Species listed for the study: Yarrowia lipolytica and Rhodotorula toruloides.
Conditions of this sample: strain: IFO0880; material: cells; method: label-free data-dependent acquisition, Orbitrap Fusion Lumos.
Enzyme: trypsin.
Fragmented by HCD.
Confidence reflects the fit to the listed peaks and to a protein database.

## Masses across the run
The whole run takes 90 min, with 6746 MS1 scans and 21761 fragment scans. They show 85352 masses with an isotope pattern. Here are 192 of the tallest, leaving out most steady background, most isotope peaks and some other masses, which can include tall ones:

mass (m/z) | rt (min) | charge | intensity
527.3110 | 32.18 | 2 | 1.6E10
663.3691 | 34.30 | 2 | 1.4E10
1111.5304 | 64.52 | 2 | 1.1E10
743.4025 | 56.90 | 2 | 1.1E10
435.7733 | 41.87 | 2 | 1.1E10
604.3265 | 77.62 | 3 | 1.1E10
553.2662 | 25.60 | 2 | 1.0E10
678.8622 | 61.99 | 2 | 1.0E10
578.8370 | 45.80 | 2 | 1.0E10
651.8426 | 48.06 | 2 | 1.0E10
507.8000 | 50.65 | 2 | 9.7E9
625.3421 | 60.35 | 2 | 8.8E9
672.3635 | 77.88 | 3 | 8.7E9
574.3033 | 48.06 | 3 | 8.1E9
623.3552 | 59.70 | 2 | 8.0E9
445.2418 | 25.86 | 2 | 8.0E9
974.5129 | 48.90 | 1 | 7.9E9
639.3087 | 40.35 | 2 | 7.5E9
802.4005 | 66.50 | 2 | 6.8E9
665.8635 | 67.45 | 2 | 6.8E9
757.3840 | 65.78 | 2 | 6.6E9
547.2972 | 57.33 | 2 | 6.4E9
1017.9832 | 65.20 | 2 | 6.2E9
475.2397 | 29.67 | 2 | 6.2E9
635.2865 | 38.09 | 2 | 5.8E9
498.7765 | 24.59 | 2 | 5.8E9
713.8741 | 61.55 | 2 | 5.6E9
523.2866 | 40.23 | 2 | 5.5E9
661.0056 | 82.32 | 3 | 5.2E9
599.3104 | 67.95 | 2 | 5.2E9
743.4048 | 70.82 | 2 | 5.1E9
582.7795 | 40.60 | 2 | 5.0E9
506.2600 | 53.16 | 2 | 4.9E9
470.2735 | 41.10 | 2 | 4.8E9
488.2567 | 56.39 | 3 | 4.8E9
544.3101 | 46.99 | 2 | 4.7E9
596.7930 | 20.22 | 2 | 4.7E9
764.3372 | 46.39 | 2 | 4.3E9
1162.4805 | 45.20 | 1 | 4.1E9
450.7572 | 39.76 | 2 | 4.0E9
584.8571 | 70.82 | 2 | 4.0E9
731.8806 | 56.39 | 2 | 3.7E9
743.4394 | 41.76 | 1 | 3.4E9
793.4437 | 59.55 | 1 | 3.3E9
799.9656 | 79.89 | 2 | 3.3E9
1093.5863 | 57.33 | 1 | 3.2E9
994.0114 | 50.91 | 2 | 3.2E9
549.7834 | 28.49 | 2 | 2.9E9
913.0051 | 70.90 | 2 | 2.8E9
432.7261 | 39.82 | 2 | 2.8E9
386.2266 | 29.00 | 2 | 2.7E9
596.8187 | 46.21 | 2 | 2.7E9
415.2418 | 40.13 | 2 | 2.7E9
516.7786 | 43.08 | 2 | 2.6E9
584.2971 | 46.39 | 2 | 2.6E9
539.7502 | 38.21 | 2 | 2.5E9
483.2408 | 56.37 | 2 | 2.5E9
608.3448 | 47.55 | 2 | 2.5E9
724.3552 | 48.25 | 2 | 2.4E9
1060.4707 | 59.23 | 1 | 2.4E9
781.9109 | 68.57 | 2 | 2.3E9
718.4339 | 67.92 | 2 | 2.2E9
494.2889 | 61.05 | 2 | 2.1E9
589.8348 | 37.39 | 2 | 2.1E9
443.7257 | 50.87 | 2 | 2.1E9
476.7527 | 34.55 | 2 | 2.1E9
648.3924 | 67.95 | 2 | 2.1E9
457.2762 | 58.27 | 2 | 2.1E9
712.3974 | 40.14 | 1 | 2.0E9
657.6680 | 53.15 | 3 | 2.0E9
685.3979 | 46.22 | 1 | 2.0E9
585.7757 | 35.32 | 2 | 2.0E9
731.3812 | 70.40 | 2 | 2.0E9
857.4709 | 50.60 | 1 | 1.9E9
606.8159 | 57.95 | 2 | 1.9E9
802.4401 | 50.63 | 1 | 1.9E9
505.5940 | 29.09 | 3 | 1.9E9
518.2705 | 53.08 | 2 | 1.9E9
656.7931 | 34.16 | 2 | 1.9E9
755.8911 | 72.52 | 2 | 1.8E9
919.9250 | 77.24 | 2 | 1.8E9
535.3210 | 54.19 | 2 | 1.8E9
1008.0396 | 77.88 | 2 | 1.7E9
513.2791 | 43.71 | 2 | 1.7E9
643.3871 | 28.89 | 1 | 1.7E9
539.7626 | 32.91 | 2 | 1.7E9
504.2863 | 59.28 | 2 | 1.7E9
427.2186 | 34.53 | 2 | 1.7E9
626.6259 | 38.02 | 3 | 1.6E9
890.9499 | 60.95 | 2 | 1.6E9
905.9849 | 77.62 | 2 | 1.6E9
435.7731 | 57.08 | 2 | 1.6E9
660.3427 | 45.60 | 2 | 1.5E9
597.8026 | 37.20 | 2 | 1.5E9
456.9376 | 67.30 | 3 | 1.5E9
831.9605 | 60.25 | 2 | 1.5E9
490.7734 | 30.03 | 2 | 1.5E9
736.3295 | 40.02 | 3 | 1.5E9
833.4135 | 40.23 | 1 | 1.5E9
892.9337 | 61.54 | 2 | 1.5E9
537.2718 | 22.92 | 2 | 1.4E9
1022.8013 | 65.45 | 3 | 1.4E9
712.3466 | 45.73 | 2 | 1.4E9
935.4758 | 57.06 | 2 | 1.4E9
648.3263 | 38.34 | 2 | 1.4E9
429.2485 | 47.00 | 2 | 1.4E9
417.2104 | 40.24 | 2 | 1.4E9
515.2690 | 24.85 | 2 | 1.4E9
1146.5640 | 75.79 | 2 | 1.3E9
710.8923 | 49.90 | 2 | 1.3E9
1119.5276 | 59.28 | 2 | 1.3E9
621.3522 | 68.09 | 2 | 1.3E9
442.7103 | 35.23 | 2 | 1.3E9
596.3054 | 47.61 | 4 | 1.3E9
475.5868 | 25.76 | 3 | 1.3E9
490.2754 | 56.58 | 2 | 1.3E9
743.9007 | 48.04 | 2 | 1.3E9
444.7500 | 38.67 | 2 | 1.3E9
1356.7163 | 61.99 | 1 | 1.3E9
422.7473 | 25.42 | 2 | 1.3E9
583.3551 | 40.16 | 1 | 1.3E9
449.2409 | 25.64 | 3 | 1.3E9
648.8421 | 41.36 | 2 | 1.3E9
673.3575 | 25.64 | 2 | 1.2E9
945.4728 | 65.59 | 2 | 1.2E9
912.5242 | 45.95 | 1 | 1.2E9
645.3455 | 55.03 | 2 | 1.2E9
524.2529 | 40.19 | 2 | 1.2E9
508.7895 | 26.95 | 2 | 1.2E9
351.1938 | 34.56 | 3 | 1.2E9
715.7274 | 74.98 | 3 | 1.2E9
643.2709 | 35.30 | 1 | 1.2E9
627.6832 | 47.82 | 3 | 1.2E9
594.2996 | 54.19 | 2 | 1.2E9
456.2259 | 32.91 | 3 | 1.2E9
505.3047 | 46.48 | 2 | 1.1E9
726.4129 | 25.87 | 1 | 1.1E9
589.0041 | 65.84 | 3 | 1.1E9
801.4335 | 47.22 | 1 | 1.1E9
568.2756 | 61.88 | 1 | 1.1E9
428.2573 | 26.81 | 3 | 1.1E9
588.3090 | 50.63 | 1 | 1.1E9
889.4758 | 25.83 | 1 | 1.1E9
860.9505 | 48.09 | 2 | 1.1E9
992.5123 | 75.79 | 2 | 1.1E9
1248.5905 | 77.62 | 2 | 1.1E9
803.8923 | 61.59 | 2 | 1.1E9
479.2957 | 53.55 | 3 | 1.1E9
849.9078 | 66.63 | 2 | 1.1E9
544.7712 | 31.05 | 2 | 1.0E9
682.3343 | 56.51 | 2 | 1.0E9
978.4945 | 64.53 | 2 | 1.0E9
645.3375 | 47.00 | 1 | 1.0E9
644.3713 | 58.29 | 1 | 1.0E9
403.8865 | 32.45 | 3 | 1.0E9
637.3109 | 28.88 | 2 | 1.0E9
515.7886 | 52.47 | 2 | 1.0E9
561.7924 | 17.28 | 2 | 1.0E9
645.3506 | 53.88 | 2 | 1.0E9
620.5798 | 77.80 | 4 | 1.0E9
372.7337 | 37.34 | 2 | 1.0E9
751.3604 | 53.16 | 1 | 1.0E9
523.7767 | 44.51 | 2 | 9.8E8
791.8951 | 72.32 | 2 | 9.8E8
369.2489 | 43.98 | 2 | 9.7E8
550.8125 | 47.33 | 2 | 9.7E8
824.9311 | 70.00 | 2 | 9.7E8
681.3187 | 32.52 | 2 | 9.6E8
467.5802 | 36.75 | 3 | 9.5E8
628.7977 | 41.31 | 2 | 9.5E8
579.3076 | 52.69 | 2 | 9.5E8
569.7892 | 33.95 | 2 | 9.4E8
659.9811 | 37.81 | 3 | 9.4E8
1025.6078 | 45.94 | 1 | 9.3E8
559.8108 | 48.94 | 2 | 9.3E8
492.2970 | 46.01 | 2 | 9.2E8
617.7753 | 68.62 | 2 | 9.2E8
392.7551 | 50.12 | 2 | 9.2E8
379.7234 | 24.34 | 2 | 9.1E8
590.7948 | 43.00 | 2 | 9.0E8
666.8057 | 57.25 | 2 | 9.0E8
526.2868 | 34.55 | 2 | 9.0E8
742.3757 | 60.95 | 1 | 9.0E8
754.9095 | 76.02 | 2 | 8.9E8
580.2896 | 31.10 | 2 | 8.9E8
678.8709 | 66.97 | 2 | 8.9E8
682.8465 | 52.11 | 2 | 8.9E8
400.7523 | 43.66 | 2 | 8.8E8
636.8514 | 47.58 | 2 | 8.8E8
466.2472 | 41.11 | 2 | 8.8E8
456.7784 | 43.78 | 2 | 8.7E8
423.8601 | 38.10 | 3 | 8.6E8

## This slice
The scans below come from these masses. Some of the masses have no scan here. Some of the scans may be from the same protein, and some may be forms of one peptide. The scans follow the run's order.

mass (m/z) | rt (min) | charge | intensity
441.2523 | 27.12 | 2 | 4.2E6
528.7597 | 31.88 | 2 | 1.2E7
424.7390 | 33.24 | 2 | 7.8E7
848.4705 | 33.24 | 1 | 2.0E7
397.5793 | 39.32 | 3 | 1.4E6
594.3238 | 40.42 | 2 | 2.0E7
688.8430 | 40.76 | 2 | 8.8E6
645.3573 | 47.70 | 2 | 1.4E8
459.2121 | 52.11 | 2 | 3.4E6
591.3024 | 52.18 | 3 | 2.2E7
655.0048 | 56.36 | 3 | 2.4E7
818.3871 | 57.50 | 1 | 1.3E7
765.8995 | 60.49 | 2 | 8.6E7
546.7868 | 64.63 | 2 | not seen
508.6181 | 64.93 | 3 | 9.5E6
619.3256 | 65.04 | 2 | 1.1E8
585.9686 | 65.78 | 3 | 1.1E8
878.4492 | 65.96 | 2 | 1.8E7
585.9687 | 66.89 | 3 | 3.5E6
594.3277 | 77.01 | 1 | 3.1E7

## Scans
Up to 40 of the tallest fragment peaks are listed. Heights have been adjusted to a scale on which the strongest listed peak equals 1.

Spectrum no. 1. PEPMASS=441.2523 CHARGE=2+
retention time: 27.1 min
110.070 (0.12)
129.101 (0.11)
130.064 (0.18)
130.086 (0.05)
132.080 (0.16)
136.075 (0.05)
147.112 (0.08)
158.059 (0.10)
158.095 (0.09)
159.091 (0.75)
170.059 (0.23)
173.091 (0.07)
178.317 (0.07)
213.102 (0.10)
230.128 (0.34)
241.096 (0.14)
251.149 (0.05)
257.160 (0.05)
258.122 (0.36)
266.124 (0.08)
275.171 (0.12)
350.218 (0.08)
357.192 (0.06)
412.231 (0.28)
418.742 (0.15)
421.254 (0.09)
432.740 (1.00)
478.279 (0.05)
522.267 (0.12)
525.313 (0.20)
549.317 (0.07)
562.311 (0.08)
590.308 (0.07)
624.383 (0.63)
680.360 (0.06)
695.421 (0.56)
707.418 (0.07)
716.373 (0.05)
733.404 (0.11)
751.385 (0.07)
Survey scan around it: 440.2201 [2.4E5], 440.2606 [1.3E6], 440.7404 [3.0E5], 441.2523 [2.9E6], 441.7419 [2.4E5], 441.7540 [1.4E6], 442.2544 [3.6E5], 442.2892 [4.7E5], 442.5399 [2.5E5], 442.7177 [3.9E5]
Peptide call: WAVIHQK
Estimated confidence: 99%
Source protein: Phospholipid-transporting ATPase (Rt10032_c19g6151, A0A511KRH8)
Explained peaks:
| m/z | ion |
|---|---|
| 432.740 | prec-NH3^2 |
| 159.091 | imm. W |
| 624.383 | y5 |
| 695.421 | y6 |
| 258.122 | b2 |
| 230.128 | a2 |
| 412.231 | y3 |
| 525.313 | y4 |
| 110.070 | imm. H |
| 275.171 | y2 |
| 129.101 | y1-H2O |
| 421.254 | internal AVIH |
| 350.218 | internal VIH |
| 266.124 | internal HQ |
| 147.112 | y1 |
| 357.192 | b3 |
| 251.149 | internal IH |
| 478.279 | internal VIHQ |
| 130.086 | y1-NH3 |
| 257.160 | y2-H2O |

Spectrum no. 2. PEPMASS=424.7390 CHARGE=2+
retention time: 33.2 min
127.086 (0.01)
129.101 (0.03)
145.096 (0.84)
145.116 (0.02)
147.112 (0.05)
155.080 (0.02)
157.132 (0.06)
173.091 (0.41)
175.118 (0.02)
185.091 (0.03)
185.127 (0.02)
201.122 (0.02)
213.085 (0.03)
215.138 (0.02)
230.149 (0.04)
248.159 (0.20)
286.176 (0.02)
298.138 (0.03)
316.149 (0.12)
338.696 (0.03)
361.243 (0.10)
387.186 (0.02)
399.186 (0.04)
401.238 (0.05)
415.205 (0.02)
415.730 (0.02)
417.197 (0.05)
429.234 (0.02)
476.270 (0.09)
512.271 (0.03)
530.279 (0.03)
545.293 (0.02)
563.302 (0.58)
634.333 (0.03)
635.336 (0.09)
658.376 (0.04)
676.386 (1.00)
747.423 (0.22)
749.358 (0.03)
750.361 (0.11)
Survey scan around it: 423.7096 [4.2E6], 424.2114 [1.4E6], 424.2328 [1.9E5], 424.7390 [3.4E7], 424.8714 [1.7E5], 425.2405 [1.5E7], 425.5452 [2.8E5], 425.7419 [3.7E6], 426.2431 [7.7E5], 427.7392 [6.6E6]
Peptide call: TAISDITK
Estimated confidence: 99%
Source protein: Squalene synthase (FGENESH: predicted gene_9.285, A0A0K3CJE1)
Explained peaks:
| m/z | ion |
|---|---|
| 676.386 | y6 |
| 145.096 | a2 |
| 563.302 | y5 |
| 173.091 | b2 |
| 747.423 | y7 |
| 248.159 | y2 |
| 316.149 | internal ISD |
| 361.243 | y3 |
| 476.270 | y4 |
| 157.132 | internal AI-CO |
| 147.112 | y1 |
| 417.197 | internal SDIT |
| 230.149 | y2-H2O |
| 658.376 | y6-H2O |
| 338.696 | y6^2 |
| 129.101 | y1-H2O |
| 298.138 | internal ISD-H2O |
| 201.122 | internal IS |
| 387.186 | internal AISD |
| 185.127 | internal AI |
| 429.234 | internal ISDI |
| 545.293 | y5-H2O |
| 155.080 | b2-H2O |
| 415.730 | prec-H2O^2 |
| 215.138 | internal IT |
| 286.176 | b3 |

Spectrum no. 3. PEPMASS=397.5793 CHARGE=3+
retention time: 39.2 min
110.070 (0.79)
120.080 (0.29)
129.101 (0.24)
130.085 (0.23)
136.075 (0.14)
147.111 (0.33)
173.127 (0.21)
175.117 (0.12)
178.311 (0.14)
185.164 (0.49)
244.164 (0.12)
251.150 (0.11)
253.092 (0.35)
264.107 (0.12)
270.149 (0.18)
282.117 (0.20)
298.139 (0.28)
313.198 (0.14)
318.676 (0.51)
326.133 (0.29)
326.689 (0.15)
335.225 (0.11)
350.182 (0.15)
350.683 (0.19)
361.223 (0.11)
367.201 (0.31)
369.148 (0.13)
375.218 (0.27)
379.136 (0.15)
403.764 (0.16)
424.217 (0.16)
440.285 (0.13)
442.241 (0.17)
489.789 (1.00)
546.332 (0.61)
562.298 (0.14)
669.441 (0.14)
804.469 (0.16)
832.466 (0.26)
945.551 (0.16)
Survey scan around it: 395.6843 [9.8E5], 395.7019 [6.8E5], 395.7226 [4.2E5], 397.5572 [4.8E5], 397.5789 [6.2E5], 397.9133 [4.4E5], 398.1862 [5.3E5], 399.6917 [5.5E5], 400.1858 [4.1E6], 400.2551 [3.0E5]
Peptide call: VIGDRLPPPVK
Estimated confidence: 99%
Source protein: eIF-2-alpha kinase activator GCN1 (FGENESH: predicted gene_2.539, A0A0K3C738)
Explained peaks:
| m/z | ion |
|---|---|
| 489.789 | y9^2 |
| 546.332 | y10^2 |
| 185.164 | a2 |
| 147.111 | y1 |
| 129.101 | y1-H2O |
| 130.085 | y1-NH3 |
| 442.241 | internal IGDR |
| 403.764 | y7^2 |
| 945.551 | b9 |
| 440.285 | y4 |

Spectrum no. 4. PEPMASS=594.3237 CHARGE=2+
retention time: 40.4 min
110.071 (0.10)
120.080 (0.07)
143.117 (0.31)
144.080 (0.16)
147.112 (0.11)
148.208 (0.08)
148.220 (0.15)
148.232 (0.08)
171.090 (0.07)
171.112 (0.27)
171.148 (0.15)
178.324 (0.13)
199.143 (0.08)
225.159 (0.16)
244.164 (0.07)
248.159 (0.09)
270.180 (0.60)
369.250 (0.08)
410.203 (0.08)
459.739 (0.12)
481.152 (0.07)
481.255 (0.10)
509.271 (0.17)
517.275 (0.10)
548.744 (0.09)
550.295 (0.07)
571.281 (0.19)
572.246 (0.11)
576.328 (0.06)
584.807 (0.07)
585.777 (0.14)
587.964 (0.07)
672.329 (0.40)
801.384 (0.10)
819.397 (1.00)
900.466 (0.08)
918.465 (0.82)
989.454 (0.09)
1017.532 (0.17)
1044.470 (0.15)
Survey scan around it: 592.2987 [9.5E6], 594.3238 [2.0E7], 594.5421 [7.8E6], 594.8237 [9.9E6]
Peptide call: GLVVFTGHETK
Estimated confidence: 99%
Source protein: Phospholipid-transporting ATPase (Rt10032_c19g6151, A0A511KRH8)
Explained peaks:
| m/z | ion |
|---|---|
| 819.397 | y7 |
| 918.465 | y8 |
| 270.180 | b3 |
| 672.329 | y6 |
| 143.117 | a2 |
| 171.112 | b2 |
| 571.281 | y5 |
| 1017.532 | y9 |
| 509.271 | y9^2 |
| 171.148 | internal VV-CO |
| 459.739 | y8^2 |
| 147.112 | y1 |
| 801.384 | y7-H2O |
| 110.071 | imm. H |
| 248.159 | y2 |
| 369.250 | b4 |
| 410.203 | y7^2 |
| 199.143 | internal VV |
| 120.080 | imm. F |

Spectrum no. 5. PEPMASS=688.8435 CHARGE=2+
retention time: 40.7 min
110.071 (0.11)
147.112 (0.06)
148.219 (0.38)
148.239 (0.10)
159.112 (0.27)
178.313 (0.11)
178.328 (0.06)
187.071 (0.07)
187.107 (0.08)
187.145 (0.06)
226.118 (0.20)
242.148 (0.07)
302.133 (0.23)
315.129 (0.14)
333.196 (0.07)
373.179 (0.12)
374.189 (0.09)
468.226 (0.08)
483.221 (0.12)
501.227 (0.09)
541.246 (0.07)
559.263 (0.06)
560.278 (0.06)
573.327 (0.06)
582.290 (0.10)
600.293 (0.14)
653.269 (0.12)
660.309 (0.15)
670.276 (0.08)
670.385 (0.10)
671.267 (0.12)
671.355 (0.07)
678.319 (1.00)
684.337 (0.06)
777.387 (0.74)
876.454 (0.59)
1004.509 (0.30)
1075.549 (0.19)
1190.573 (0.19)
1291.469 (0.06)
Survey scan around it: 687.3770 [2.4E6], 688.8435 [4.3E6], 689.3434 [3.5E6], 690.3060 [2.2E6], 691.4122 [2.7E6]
Peptide call: SVDAQVVPENYR
Estimated confidence: 99%
Source protein: eIF-2-alpha kinase activator GCN1 (FGENESH: predicted gene_2.539, A0A0K3C738)
Explained peaks:
| m/z | ion |
|---|---|
| 678.319 | y5 |
| 777.387 | y6 |
| 876.454 | y7 |
| 1004.509 | y8 |
| 159.112 | a2 |
| 302.133 | b3 |
| 1075.549 | y9 |
| 1190.573 | y10 |
| 660.309 | y5-H2O |
| 600.293 | b6 |
| 315.129 | internal DAQ |
| 483.221 | b5-H2O |
| 582.290 | b6-H2O |
| 501.227 | b5 |
| 187.107 | b2 |
| 187.071 | internal DA |

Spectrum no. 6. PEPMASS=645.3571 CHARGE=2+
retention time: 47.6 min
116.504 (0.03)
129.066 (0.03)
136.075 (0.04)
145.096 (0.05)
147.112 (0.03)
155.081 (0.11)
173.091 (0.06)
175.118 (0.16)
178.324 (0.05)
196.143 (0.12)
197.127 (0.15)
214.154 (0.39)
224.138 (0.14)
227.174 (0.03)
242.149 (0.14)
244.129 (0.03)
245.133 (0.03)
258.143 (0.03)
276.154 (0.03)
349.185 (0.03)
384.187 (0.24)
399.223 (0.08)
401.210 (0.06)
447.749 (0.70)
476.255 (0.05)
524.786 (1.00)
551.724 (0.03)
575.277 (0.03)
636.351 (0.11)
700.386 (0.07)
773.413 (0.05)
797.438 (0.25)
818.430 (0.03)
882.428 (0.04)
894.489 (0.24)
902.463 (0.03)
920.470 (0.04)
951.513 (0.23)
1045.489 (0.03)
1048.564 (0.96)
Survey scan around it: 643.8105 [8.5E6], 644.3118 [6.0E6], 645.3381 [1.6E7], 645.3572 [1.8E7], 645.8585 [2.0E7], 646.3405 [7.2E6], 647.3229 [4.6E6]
Peptide call: QLPGPPPEVVEK
Estimated confidence: 99%
Source protein: Squalene synthase (FGENESH: predicted gene_9.285, A0A0K3CJE1)
Explained peaks:
| m/z | ion |
|---|---|
| 524.786 | y10^2 |
| 1048.564 | y10 |
| 447.749 | y8^2 |
| 214.154 | a2 |
| 797.438 | y7 |
| 894.489 | y8 |
| 951.513 | y9 |
| 242.149 | b2 |
| 224.138 | b2-H2O |
| 636.351 | prec-H2O^2 |
| 155.081 | internal PG |
| 399.223 | y7^2 |
| 700.386 | y6 |
| 476.255 | y9^2 |
| 147.112 | y1 |
| 258.143 | y2-H2O |
| 349.185 | internal PGPP |
| 575.277 | internal PGPPPE |
| 276.154 | y2 |

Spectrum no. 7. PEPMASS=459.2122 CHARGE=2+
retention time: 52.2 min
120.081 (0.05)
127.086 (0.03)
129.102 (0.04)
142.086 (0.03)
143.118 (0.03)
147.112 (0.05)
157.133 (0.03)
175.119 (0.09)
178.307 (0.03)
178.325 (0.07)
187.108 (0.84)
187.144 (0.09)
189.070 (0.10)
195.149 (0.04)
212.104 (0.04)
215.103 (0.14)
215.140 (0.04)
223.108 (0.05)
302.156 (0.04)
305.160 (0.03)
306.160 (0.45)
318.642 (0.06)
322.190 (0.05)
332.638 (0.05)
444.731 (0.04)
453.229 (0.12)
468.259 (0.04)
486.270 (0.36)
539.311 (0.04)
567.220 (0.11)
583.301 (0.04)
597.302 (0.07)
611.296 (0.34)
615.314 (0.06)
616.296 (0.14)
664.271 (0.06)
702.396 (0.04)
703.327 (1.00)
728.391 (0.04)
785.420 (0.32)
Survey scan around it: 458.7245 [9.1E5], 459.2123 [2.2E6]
Peptide call: DVSYMFR
Estimated confidence: 90%
Source protein: Squalene synthase (FGENESH: predicted gene_9.285, A0A0K3CJE1)
Explained peaks:
| m/z | ion |
|---|---|
| 703.327 | y5 |
| 187.108 | a2 |
| 616.296 | y4 |
| 215.103 | b2 |
| 453.229 | y3 |
| 175.119 | y1 |
| 120.081 | imm. F |
| 322.190 | y2 |
| 305.160 | y2-NH3 |

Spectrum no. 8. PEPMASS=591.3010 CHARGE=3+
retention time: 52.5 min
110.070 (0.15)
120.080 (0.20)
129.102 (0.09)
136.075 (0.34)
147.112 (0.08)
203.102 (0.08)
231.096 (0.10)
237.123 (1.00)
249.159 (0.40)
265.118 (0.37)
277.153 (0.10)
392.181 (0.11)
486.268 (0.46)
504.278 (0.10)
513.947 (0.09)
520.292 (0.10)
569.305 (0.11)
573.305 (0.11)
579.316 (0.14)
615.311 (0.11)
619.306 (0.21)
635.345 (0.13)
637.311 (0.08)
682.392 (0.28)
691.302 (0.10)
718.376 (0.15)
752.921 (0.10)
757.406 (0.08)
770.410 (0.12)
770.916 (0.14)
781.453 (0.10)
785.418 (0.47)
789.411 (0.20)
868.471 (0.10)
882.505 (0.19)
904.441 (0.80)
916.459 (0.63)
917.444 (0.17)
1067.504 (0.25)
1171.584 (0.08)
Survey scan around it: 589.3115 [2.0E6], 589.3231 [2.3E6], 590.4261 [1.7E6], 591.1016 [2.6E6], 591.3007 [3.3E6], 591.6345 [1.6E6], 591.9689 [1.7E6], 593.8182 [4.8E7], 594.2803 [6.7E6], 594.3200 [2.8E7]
Peptide call: TEM[+15.9949]LEAAQTVIDLHGK
Estimated confidence: 45%
Also possible: TEM[+15.9949]LEAAQTVIDIHGK (45%)
Source protein: eIF-2-alpha kinase activator GCN1 (FGENESH: predicted gene_2.539, A0A0K3C738)
Explained peaks for the leading candidate:
| m/z | ion |
|---|---|
| 682.392 | y6 |
| 882.505 | y8 |
| 110.070 | imm. H |
| 569.305 | y5 |
| 781.453 | y7 |
| 691.302 | b6 |
| 231.096 | b2 |
| 129.102 | y1-H2O |
| 147.112 | y1 |
| 203.102 | a2 |

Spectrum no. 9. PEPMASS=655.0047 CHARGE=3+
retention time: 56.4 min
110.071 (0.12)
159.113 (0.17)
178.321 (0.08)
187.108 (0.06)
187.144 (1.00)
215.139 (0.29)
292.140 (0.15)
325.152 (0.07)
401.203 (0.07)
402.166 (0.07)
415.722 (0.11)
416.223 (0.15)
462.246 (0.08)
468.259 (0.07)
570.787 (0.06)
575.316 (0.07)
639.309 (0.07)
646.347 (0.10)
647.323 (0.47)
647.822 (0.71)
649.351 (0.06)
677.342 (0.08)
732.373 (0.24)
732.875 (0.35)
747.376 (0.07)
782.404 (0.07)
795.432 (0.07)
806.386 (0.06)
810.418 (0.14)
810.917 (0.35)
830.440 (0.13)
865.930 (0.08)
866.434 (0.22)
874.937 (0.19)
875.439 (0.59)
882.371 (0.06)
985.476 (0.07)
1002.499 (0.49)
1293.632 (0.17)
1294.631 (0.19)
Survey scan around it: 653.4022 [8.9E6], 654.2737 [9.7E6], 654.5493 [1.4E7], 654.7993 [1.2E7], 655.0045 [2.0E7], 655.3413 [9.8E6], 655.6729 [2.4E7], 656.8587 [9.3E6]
Peptide call: TIEGVGLPGHPVEGFSRPN
Estimated confidence: 90%
Source protein: eIF-2-alpha kinase activator GCN1 (FGENESH: predicted gene_2.539, A0A0K3C738)
Explained peaks:
| m/z | ion |
|---|---|
| 187.144 | a2 |
| 647.822 | y12^2 iso1 |
| 1002.499 | y9 |
| 647.323 | y12^2 |
| 732.875 | y14^2 iso1 |
| 215.139 | b2 |
| 732.373 | y14^2 |
| 866.434 | y17-NH3^2 |
| 874.937 | y17^2 |
| 1294.631 | y12 iso1 |
| 1293.632 | y12 |
| 292.140 | internal PGH |
| 810.418 | y16^2 |
| 110.071 | imm. H |
| 677.342 | y6 |
| 865.930 | y17-H2O^2 |
| 985.476 | y9-NH3 |
| 401.203 | b4 |
| 806.386 | y7 |

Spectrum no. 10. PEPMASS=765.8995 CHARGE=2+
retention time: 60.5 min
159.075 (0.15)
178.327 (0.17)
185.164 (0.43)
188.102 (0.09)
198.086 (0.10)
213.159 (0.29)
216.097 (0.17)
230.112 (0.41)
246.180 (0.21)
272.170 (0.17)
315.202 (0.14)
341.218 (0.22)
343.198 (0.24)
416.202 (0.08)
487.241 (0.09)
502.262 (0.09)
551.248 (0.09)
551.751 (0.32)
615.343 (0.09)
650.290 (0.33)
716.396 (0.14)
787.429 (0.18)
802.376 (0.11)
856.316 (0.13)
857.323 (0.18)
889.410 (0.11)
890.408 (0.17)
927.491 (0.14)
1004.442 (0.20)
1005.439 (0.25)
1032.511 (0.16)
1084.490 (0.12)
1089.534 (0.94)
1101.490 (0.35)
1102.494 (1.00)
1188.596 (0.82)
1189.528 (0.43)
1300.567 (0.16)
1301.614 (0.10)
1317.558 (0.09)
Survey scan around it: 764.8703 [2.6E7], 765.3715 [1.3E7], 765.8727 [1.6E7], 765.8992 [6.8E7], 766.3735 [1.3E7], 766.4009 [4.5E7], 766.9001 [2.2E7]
Peptide call: SAAIVGNMATLTEPR
Estimated confidence: 99%
Source protein: eIF-2-alpha kinase activator GCN1 (FGENESH: predicted gene_2.539, A0A0K3C738)
Explained peaks:
| m/z | ion |
|---|---|
| 1089.534 | y10 |
| 1188.596 | y11 |
| 230.112 | b3 |
| 343.198 | b4 |
| 341.218 | internal AIVG |
| 787.429 | y7 |
| 272.170 | y2 |
| 1032.511 | y9 |
| 159.075 | b2 |
| 315.202 | a4 |
| 716.396 | y6 |
| 615.343 | y5 |
| 502.262 | y4 |

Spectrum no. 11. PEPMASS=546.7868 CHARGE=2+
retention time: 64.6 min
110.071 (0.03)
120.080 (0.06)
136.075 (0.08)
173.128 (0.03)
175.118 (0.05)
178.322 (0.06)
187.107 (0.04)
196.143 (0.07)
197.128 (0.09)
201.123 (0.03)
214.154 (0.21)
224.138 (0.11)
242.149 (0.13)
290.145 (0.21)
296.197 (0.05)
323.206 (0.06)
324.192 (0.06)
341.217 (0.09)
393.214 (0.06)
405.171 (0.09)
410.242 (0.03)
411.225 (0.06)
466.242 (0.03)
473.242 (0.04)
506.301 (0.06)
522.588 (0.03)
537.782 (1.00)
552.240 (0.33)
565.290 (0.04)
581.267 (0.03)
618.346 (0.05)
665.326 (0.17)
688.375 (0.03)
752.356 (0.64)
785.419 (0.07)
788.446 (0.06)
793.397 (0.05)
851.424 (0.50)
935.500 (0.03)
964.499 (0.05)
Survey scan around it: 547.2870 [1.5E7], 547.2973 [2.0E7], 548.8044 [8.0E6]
Peptide call: QLVSLFDDR
Estimated confidence: 99%
Source protein: eIF-2-alpha kinase activator GCN1 (FGENESH: predicted gene_2.539, A0A0K3C738)
Explained peaks:
| m/z | ion |
|---|---|
| 537.782 | prec-H2O^2 |
| 752.356 | y6 |
| 851.424 | y7 |
| 552.240 | y4 |
| 290.145 | y2 |
| 214.154 | a2 |
| 665.326 | y5 |
| 242.149 | b2 |
| 224.138 | b2-H2O |
| 341.217 | b3 |
| 405.171 | y3 |
| 785.419 | b7-H2O |
| 411.225 | b4-NH3 |
| 323.206 | b3-H2O |
| 120.080 | imm. F |
| 324.192 | b3-NH3 |
| 175.118 | y1 |
| 964.499 | y8 |
| 187.107 | internal VS |
| 173.128 | internal SL-CO |
| 201.123 | internal SL |
| 410.242 | b4-H2O |

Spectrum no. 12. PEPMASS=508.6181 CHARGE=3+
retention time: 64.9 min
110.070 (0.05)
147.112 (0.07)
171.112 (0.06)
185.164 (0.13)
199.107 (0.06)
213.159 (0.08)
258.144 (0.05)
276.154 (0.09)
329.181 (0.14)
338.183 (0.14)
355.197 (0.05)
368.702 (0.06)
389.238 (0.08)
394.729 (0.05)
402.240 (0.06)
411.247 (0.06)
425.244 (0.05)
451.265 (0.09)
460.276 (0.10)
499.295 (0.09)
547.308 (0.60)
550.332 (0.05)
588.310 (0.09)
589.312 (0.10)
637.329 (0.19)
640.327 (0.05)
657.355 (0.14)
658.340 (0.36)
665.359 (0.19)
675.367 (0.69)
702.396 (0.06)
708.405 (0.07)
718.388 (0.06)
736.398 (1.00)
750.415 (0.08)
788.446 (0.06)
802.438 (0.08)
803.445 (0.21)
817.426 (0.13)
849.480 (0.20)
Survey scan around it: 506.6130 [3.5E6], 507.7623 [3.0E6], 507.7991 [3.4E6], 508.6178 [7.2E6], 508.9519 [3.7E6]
Peptide call: VTHIVDALQSALEK
Estimated confidence: 99%
Source protein: eIF-2-alpha kinase activator GCN1 (FGENESH: predicted gene_2.539, A0A0K3C738)
Explained peaks:
| m/z | ion |
|---|---|
| 736.398 | b7 |
| 675.367 | y6 |
| 547.308 | y5 |
| 658.340 | y6-NH3 |
| 849.480 | b8 |
| 665.359 | b6 |
| 329.181 | y6-H2O^2 |
| 338.183 | b3 |
| 657.355 | y6-H2O |
| 185.164 | internal IV-CO |
| 460.276 | y4 |
| 451.265 | b4 |
| 276.154 | y2 |
| 213.159 | internal IV |
| 389.238 | y3 |
| 147.112 | y1 |
| 708.405 | a7 |
| 788.446 | y7 |
| 368.702 | b7^2 |
| 718.388 | b7-H2O |
| 110.070 | imm. H |
| 425.244 | b8^2 |
| 550.332 | b5 |
| 258.144 | y2-H2O |
| 394.729 | y7^2 |

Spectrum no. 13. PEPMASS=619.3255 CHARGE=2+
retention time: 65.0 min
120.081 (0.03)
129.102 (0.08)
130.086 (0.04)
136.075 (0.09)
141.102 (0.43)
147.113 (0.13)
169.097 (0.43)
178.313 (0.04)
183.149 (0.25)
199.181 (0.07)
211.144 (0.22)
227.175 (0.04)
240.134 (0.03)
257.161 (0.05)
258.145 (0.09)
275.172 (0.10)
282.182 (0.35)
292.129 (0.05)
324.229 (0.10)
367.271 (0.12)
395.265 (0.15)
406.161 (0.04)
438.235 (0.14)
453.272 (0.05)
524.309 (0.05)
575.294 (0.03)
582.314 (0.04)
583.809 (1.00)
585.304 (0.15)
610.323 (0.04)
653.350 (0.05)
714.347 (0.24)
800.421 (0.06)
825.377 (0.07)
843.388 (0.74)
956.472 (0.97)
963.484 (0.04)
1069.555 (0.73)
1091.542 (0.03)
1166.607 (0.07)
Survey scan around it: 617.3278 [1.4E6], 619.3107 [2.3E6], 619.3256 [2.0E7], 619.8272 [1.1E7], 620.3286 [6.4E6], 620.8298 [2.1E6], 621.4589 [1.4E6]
Peptide call: APLLEEFYQK
Estimated confidence: 99%
Source protein: Squalene synthase (FGENESH: predicted gene_9.285, A0A0K3CJE1)
Explained peaks:
| m/z | ion |
|---|---|
| 583.809 | y9^2 |
| 956.472 | y7 |
| 843.388 | y6 |
| 1069.555 | y8 |
| 169.097 | b2 |
| 141.102 | a2 |
| 282.182 | b3 |
| 183.149 | internal PL-CO |
| 714.347 | y5 |
| 211.144 | internal PL |
| 395.265 | b4 |
| 585.304 | y4 |
| 438.235 | y3 |
| 147.113 | y1 |
| 367.271 | a4 |
| 324.229 | internal PLL |
| 275.172 | y2 |
| 258.145 | y2-NH3 |
| 136.075 | imm. Y |
| 129.102 | y1-H2O |
| 1166.607 | y9 |
| 199.181 | internal LL-CO |
| 825.377 | y6-H2O |
| 800.421 | b7 |
| 453.272 | internal PLLE |
| 257.161 | y2-H2O |
| 524.309 | b5 |
| 292.129 | internal YQ |
| 653.350 | b6 |
| 610.323 | prec-H2O^2 |
| 130.086 | y1-NH3 |
| 963.484 | b8 |
| 582.314 | internal PLLEE |
| 227.175 | internal LL |
| 406.161 | internal EEF |
| 120.081 | imm. F |
| 1091.542 | b9 |
| 575.294 | y9-NH3^2 |

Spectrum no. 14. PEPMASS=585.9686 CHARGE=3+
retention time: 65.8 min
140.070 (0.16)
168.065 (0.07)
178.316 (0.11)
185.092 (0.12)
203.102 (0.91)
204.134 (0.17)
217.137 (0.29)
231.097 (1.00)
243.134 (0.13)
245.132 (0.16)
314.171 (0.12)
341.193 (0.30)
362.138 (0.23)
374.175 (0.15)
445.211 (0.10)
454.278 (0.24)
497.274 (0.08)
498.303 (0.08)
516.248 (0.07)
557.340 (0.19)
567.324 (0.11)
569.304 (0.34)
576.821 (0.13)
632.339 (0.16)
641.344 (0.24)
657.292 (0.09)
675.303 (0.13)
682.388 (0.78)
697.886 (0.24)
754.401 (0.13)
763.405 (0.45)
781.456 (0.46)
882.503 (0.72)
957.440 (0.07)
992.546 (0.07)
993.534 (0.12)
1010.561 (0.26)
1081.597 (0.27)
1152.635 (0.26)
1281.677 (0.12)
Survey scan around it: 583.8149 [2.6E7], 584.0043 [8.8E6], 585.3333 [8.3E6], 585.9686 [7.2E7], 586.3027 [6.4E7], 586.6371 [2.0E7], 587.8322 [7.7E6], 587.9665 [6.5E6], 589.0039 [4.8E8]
Peptide call: TEMLEAAQTVIDLHGK
Estimated confidence: 50%
Also possible: TEMLEAAQTVIDIHGK (50%)
Source protein: eIF-2-alpha kinase activator GCN1 (FGENESH: predicted gene_2.539, A0A0K3C738)
Explained peaks for the leading candidate:
| m/z | ion |
|---|---|
| 231.097 | b2 |
| 203.102 | a2 |
| 682.388 | y6 |
| 882.503 | y8 |
| 781.456 | y7 |
| 763.405 | y14^2 |
| 569.304 | y5 |
| 341.193 | y3 |
| 217.137 | internal ML-CO |
| 1081.597 | y10 |
| 1152.635 | y11 |
| 1010.561 | y9 |
| 641.344 | y12^2 |
| 697.886 | y13^2 |
| 454.278 | y4 |
| 362.138 | b3 |
| 204.134 | y2 |
| 632.339 | y12-H2O^2 |
| 245.132 | internal ML |
| 374.175 | internal EML |
| 675.303 | b6 |
| 576.821 | y11^2 |
| 754.401 | y14-H2O^2 |
| 243.134 | internal LE |
| 1281.677 | y12 |
| 993.534 | y9-NH3 |
| 314.171 | internal LEA |
| 445.211 | internal MLEA |
| 657.292 | b6-H2O |
| 497.274 | y9-NH3^2 |
| 957.440 | b9-H2O |
| 992.546 | y9-H2O |

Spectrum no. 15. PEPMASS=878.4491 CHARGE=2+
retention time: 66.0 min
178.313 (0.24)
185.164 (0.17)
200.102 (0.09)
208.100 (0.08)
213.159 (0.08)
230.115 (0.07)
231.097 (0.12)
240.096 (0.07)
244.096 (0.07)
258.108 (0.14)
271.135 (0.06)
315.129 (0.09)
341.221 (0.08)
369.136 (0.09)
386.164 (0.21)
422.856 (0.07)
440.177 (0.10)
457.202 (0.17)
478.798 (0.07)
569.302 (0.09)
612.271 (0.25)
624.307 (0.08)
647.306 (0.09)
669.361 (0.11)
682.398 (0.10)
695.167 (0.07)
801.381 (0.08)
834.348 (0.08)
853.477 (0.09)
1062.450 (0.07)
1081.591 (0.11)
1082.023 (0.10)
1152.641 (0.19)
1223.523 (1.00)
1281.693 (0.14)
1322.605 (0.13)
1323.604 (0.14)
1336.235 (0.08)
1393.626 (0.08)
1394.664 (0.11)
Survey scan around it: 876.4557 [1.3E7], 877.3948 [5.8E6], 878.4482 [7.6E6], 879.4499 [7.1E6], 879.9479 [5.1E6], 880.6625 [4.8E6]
Peptide call: TEMLEAAQTVIDLHGK
Estimated confidence: 45%
Also possible: TEMLEAAQTVIDIHGK (45%)
Source protein: eIF-2-alpha kinase activator GCN1 (FGENESH: predicted gene_2.539, A0A0K3C738)
Explained peaks for the leading candidate:
| m/z | ion |
|---|---|
| 1152.641 | y11 |
| 1281.693 | y12 |
| 231.097 | b2 |
| 1081.591 | y10 |
| 682.398 | y6 |
| 569.302 | y5 |

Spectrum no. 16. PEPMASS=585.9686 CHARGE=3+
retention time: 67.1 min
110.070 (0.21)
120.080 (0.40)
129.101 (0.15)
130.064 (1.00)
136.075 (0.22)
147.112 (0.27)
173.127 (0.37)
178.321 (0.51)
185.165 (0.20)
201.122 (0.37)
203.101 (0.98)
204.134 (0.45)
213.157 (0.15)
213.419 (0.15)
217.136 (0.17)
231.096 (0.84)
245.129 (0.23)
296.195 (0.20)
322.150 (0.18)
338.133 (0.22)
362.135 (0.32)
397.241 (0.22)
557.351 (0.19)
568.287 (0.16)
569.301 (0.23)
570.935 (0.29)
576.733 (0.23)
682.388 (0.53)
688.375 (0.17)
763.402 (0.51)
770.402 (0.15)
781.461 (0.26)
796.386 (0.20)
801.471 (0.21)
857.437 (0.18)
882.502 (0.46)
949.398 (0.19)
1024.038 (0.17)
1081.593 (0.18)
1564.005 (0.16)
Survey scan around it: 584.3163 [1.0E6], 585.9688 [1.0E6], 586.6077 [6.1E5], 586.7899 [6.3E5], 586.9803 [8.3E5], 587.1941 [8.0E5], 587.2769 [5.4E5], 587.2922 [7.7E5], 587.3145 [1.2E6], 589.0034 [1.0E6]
Peptide call: TEMLEAAQTVIDLHGK
Estimated confidence: 50%
Also possible: TEMLEAAQTVIDIHGK (50%)
Source protein: eIF-2-alpha kinase activator GCN1 (FGENESH: predicted gene_2.539, A0A0K3C738)
Explained peaks for the leading candidate:
| m/z | ion |
|---|---|
| 203.101 | a2 |
| 231.096 | b2 |
| 682.388 | y6 |
| 763.402 | y14^2 |
| 882.502 | y8 |
| 204.134 | y2 |
| 201.122 | internal TV |
| 173.127 | internal TV-CO |
| 362.135 | b3 |
| 147.112 | y1 |
| 781.461 | y7 |
| 245.129 | internal ML |
| 569.301 | y5 |
| 110.070 | imm. H |
| 185.165 | internal VI-CO |
| 796.386 | b15-H2O^2 |
| 1081.593 | y10 |
| 217.136 | internal ML-CO |
| 129.101 | y1-H2O |
| 213.157 | internal VI |

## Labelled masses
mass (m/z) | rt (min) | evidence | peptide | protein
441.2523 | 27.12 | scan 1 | WAVIHQK | Phospholipid-transporting ATPase (A0A511KRH8)
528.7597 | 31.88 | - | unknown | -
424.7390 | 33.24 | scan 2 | TAISDITK | Squalene synthase (A0A0K3CJE1)
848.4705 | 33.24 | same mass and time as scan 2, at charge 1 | TAISDITK | Squalene synthase (A0A0K3CJE1)
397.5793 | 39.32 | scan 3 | VIGDRLPPPVK | eIF-2-alpha kinase activator GCN1 (A0A0K3C738)
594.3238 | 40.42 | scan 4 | GLVVFTGHETK | Phospholipid-transporting ATPase (A0A511KRH8)
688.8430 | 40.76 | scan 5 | SVDAQVVPENYR | eIF-2-alpha kinase activator GCN1 (A0A0K3C738)
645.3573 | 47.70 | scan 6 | QLPGPPPEVVEK | Squalene synthase (A0A0K3CJE1)
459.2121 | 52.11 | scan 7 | DVSYMFR | Squalene synthase (A0A0K3CJE1)
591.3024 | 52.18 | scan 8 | TEM[+15.9949]LEAAQTVIDLHGK (I or L uncertain) | eIF-2-alpha kinase activator GCN1 (A0A0K3C738)
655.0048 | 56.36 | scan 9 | TIEGVGLPGHPVEGFSRPN | eIF-2-alpha kinase activator GCN1 (A0A0K3C738)
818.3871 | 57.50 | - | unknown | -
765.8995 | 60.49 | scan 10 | SAAIVGNMATLTEPR | eIF-2-alpha kinase activator GCN1 (A0A0K3C738)
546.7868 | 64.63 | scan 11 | QLVSLFDDR | eIF-2-alpha kinase activator GCN1 (A0A0K3C738)
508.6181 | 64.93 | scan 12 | VTHIVDALQSALEK | eIF-2-alpha kinase activator GCN1 (A0A0K3C738)
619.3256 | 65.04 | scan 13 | APLLEEFYQK | Squalene synthase (A0A0K3CJE1)
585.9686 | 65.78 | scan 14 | TEMLEAAQTVIDLHGK (I or L uncertain) | eIF-2-alpha kinase activator GCN1 (A0A0K3C738)
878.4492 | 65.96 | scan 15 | TEMLEAAQTVIDLHGK (I or L uncertain) | eIF-2-alpha kinase activator GCN1 (A0A0K3C738)
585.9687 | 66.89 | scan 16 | TEMLEAAQTVIDLHGK (I or L uncertain) | eIF-2-alpha kinase activator GCN1 (A0A0K3C738)
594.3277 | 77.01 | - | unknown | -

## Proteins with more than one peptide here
- Scans 1 and 4: 2 peptides of Phospholipid-transporting ATPase (Rt10032_c19g6151, A0A511KRH8). These scans cover residues 446-456 and 797-803 of its 1330 residues.
- Scans 2, 6, 7 and 13: 4 peptides of Squalene synthase (FGENESH: predicted gene_9.285, A0A0K3CJE1). These scans cover residues 104-113, 153-160, 353-359 and 421-432 of its 506 residues.
- Scans 3, 5, 8, 9, 10, 11, 12, 14, 15 and 16: 7 peptides of eIF-2-alpha kinase activator GCN1 (FGENESH: predicted gene_2.539, A0A0K3C738). These scans cover residues 967-978, 1283-1298, 1645-1659, 2126-2139, 2214-2222, 2256-2274 and 2328-2338 of its 2569 residues.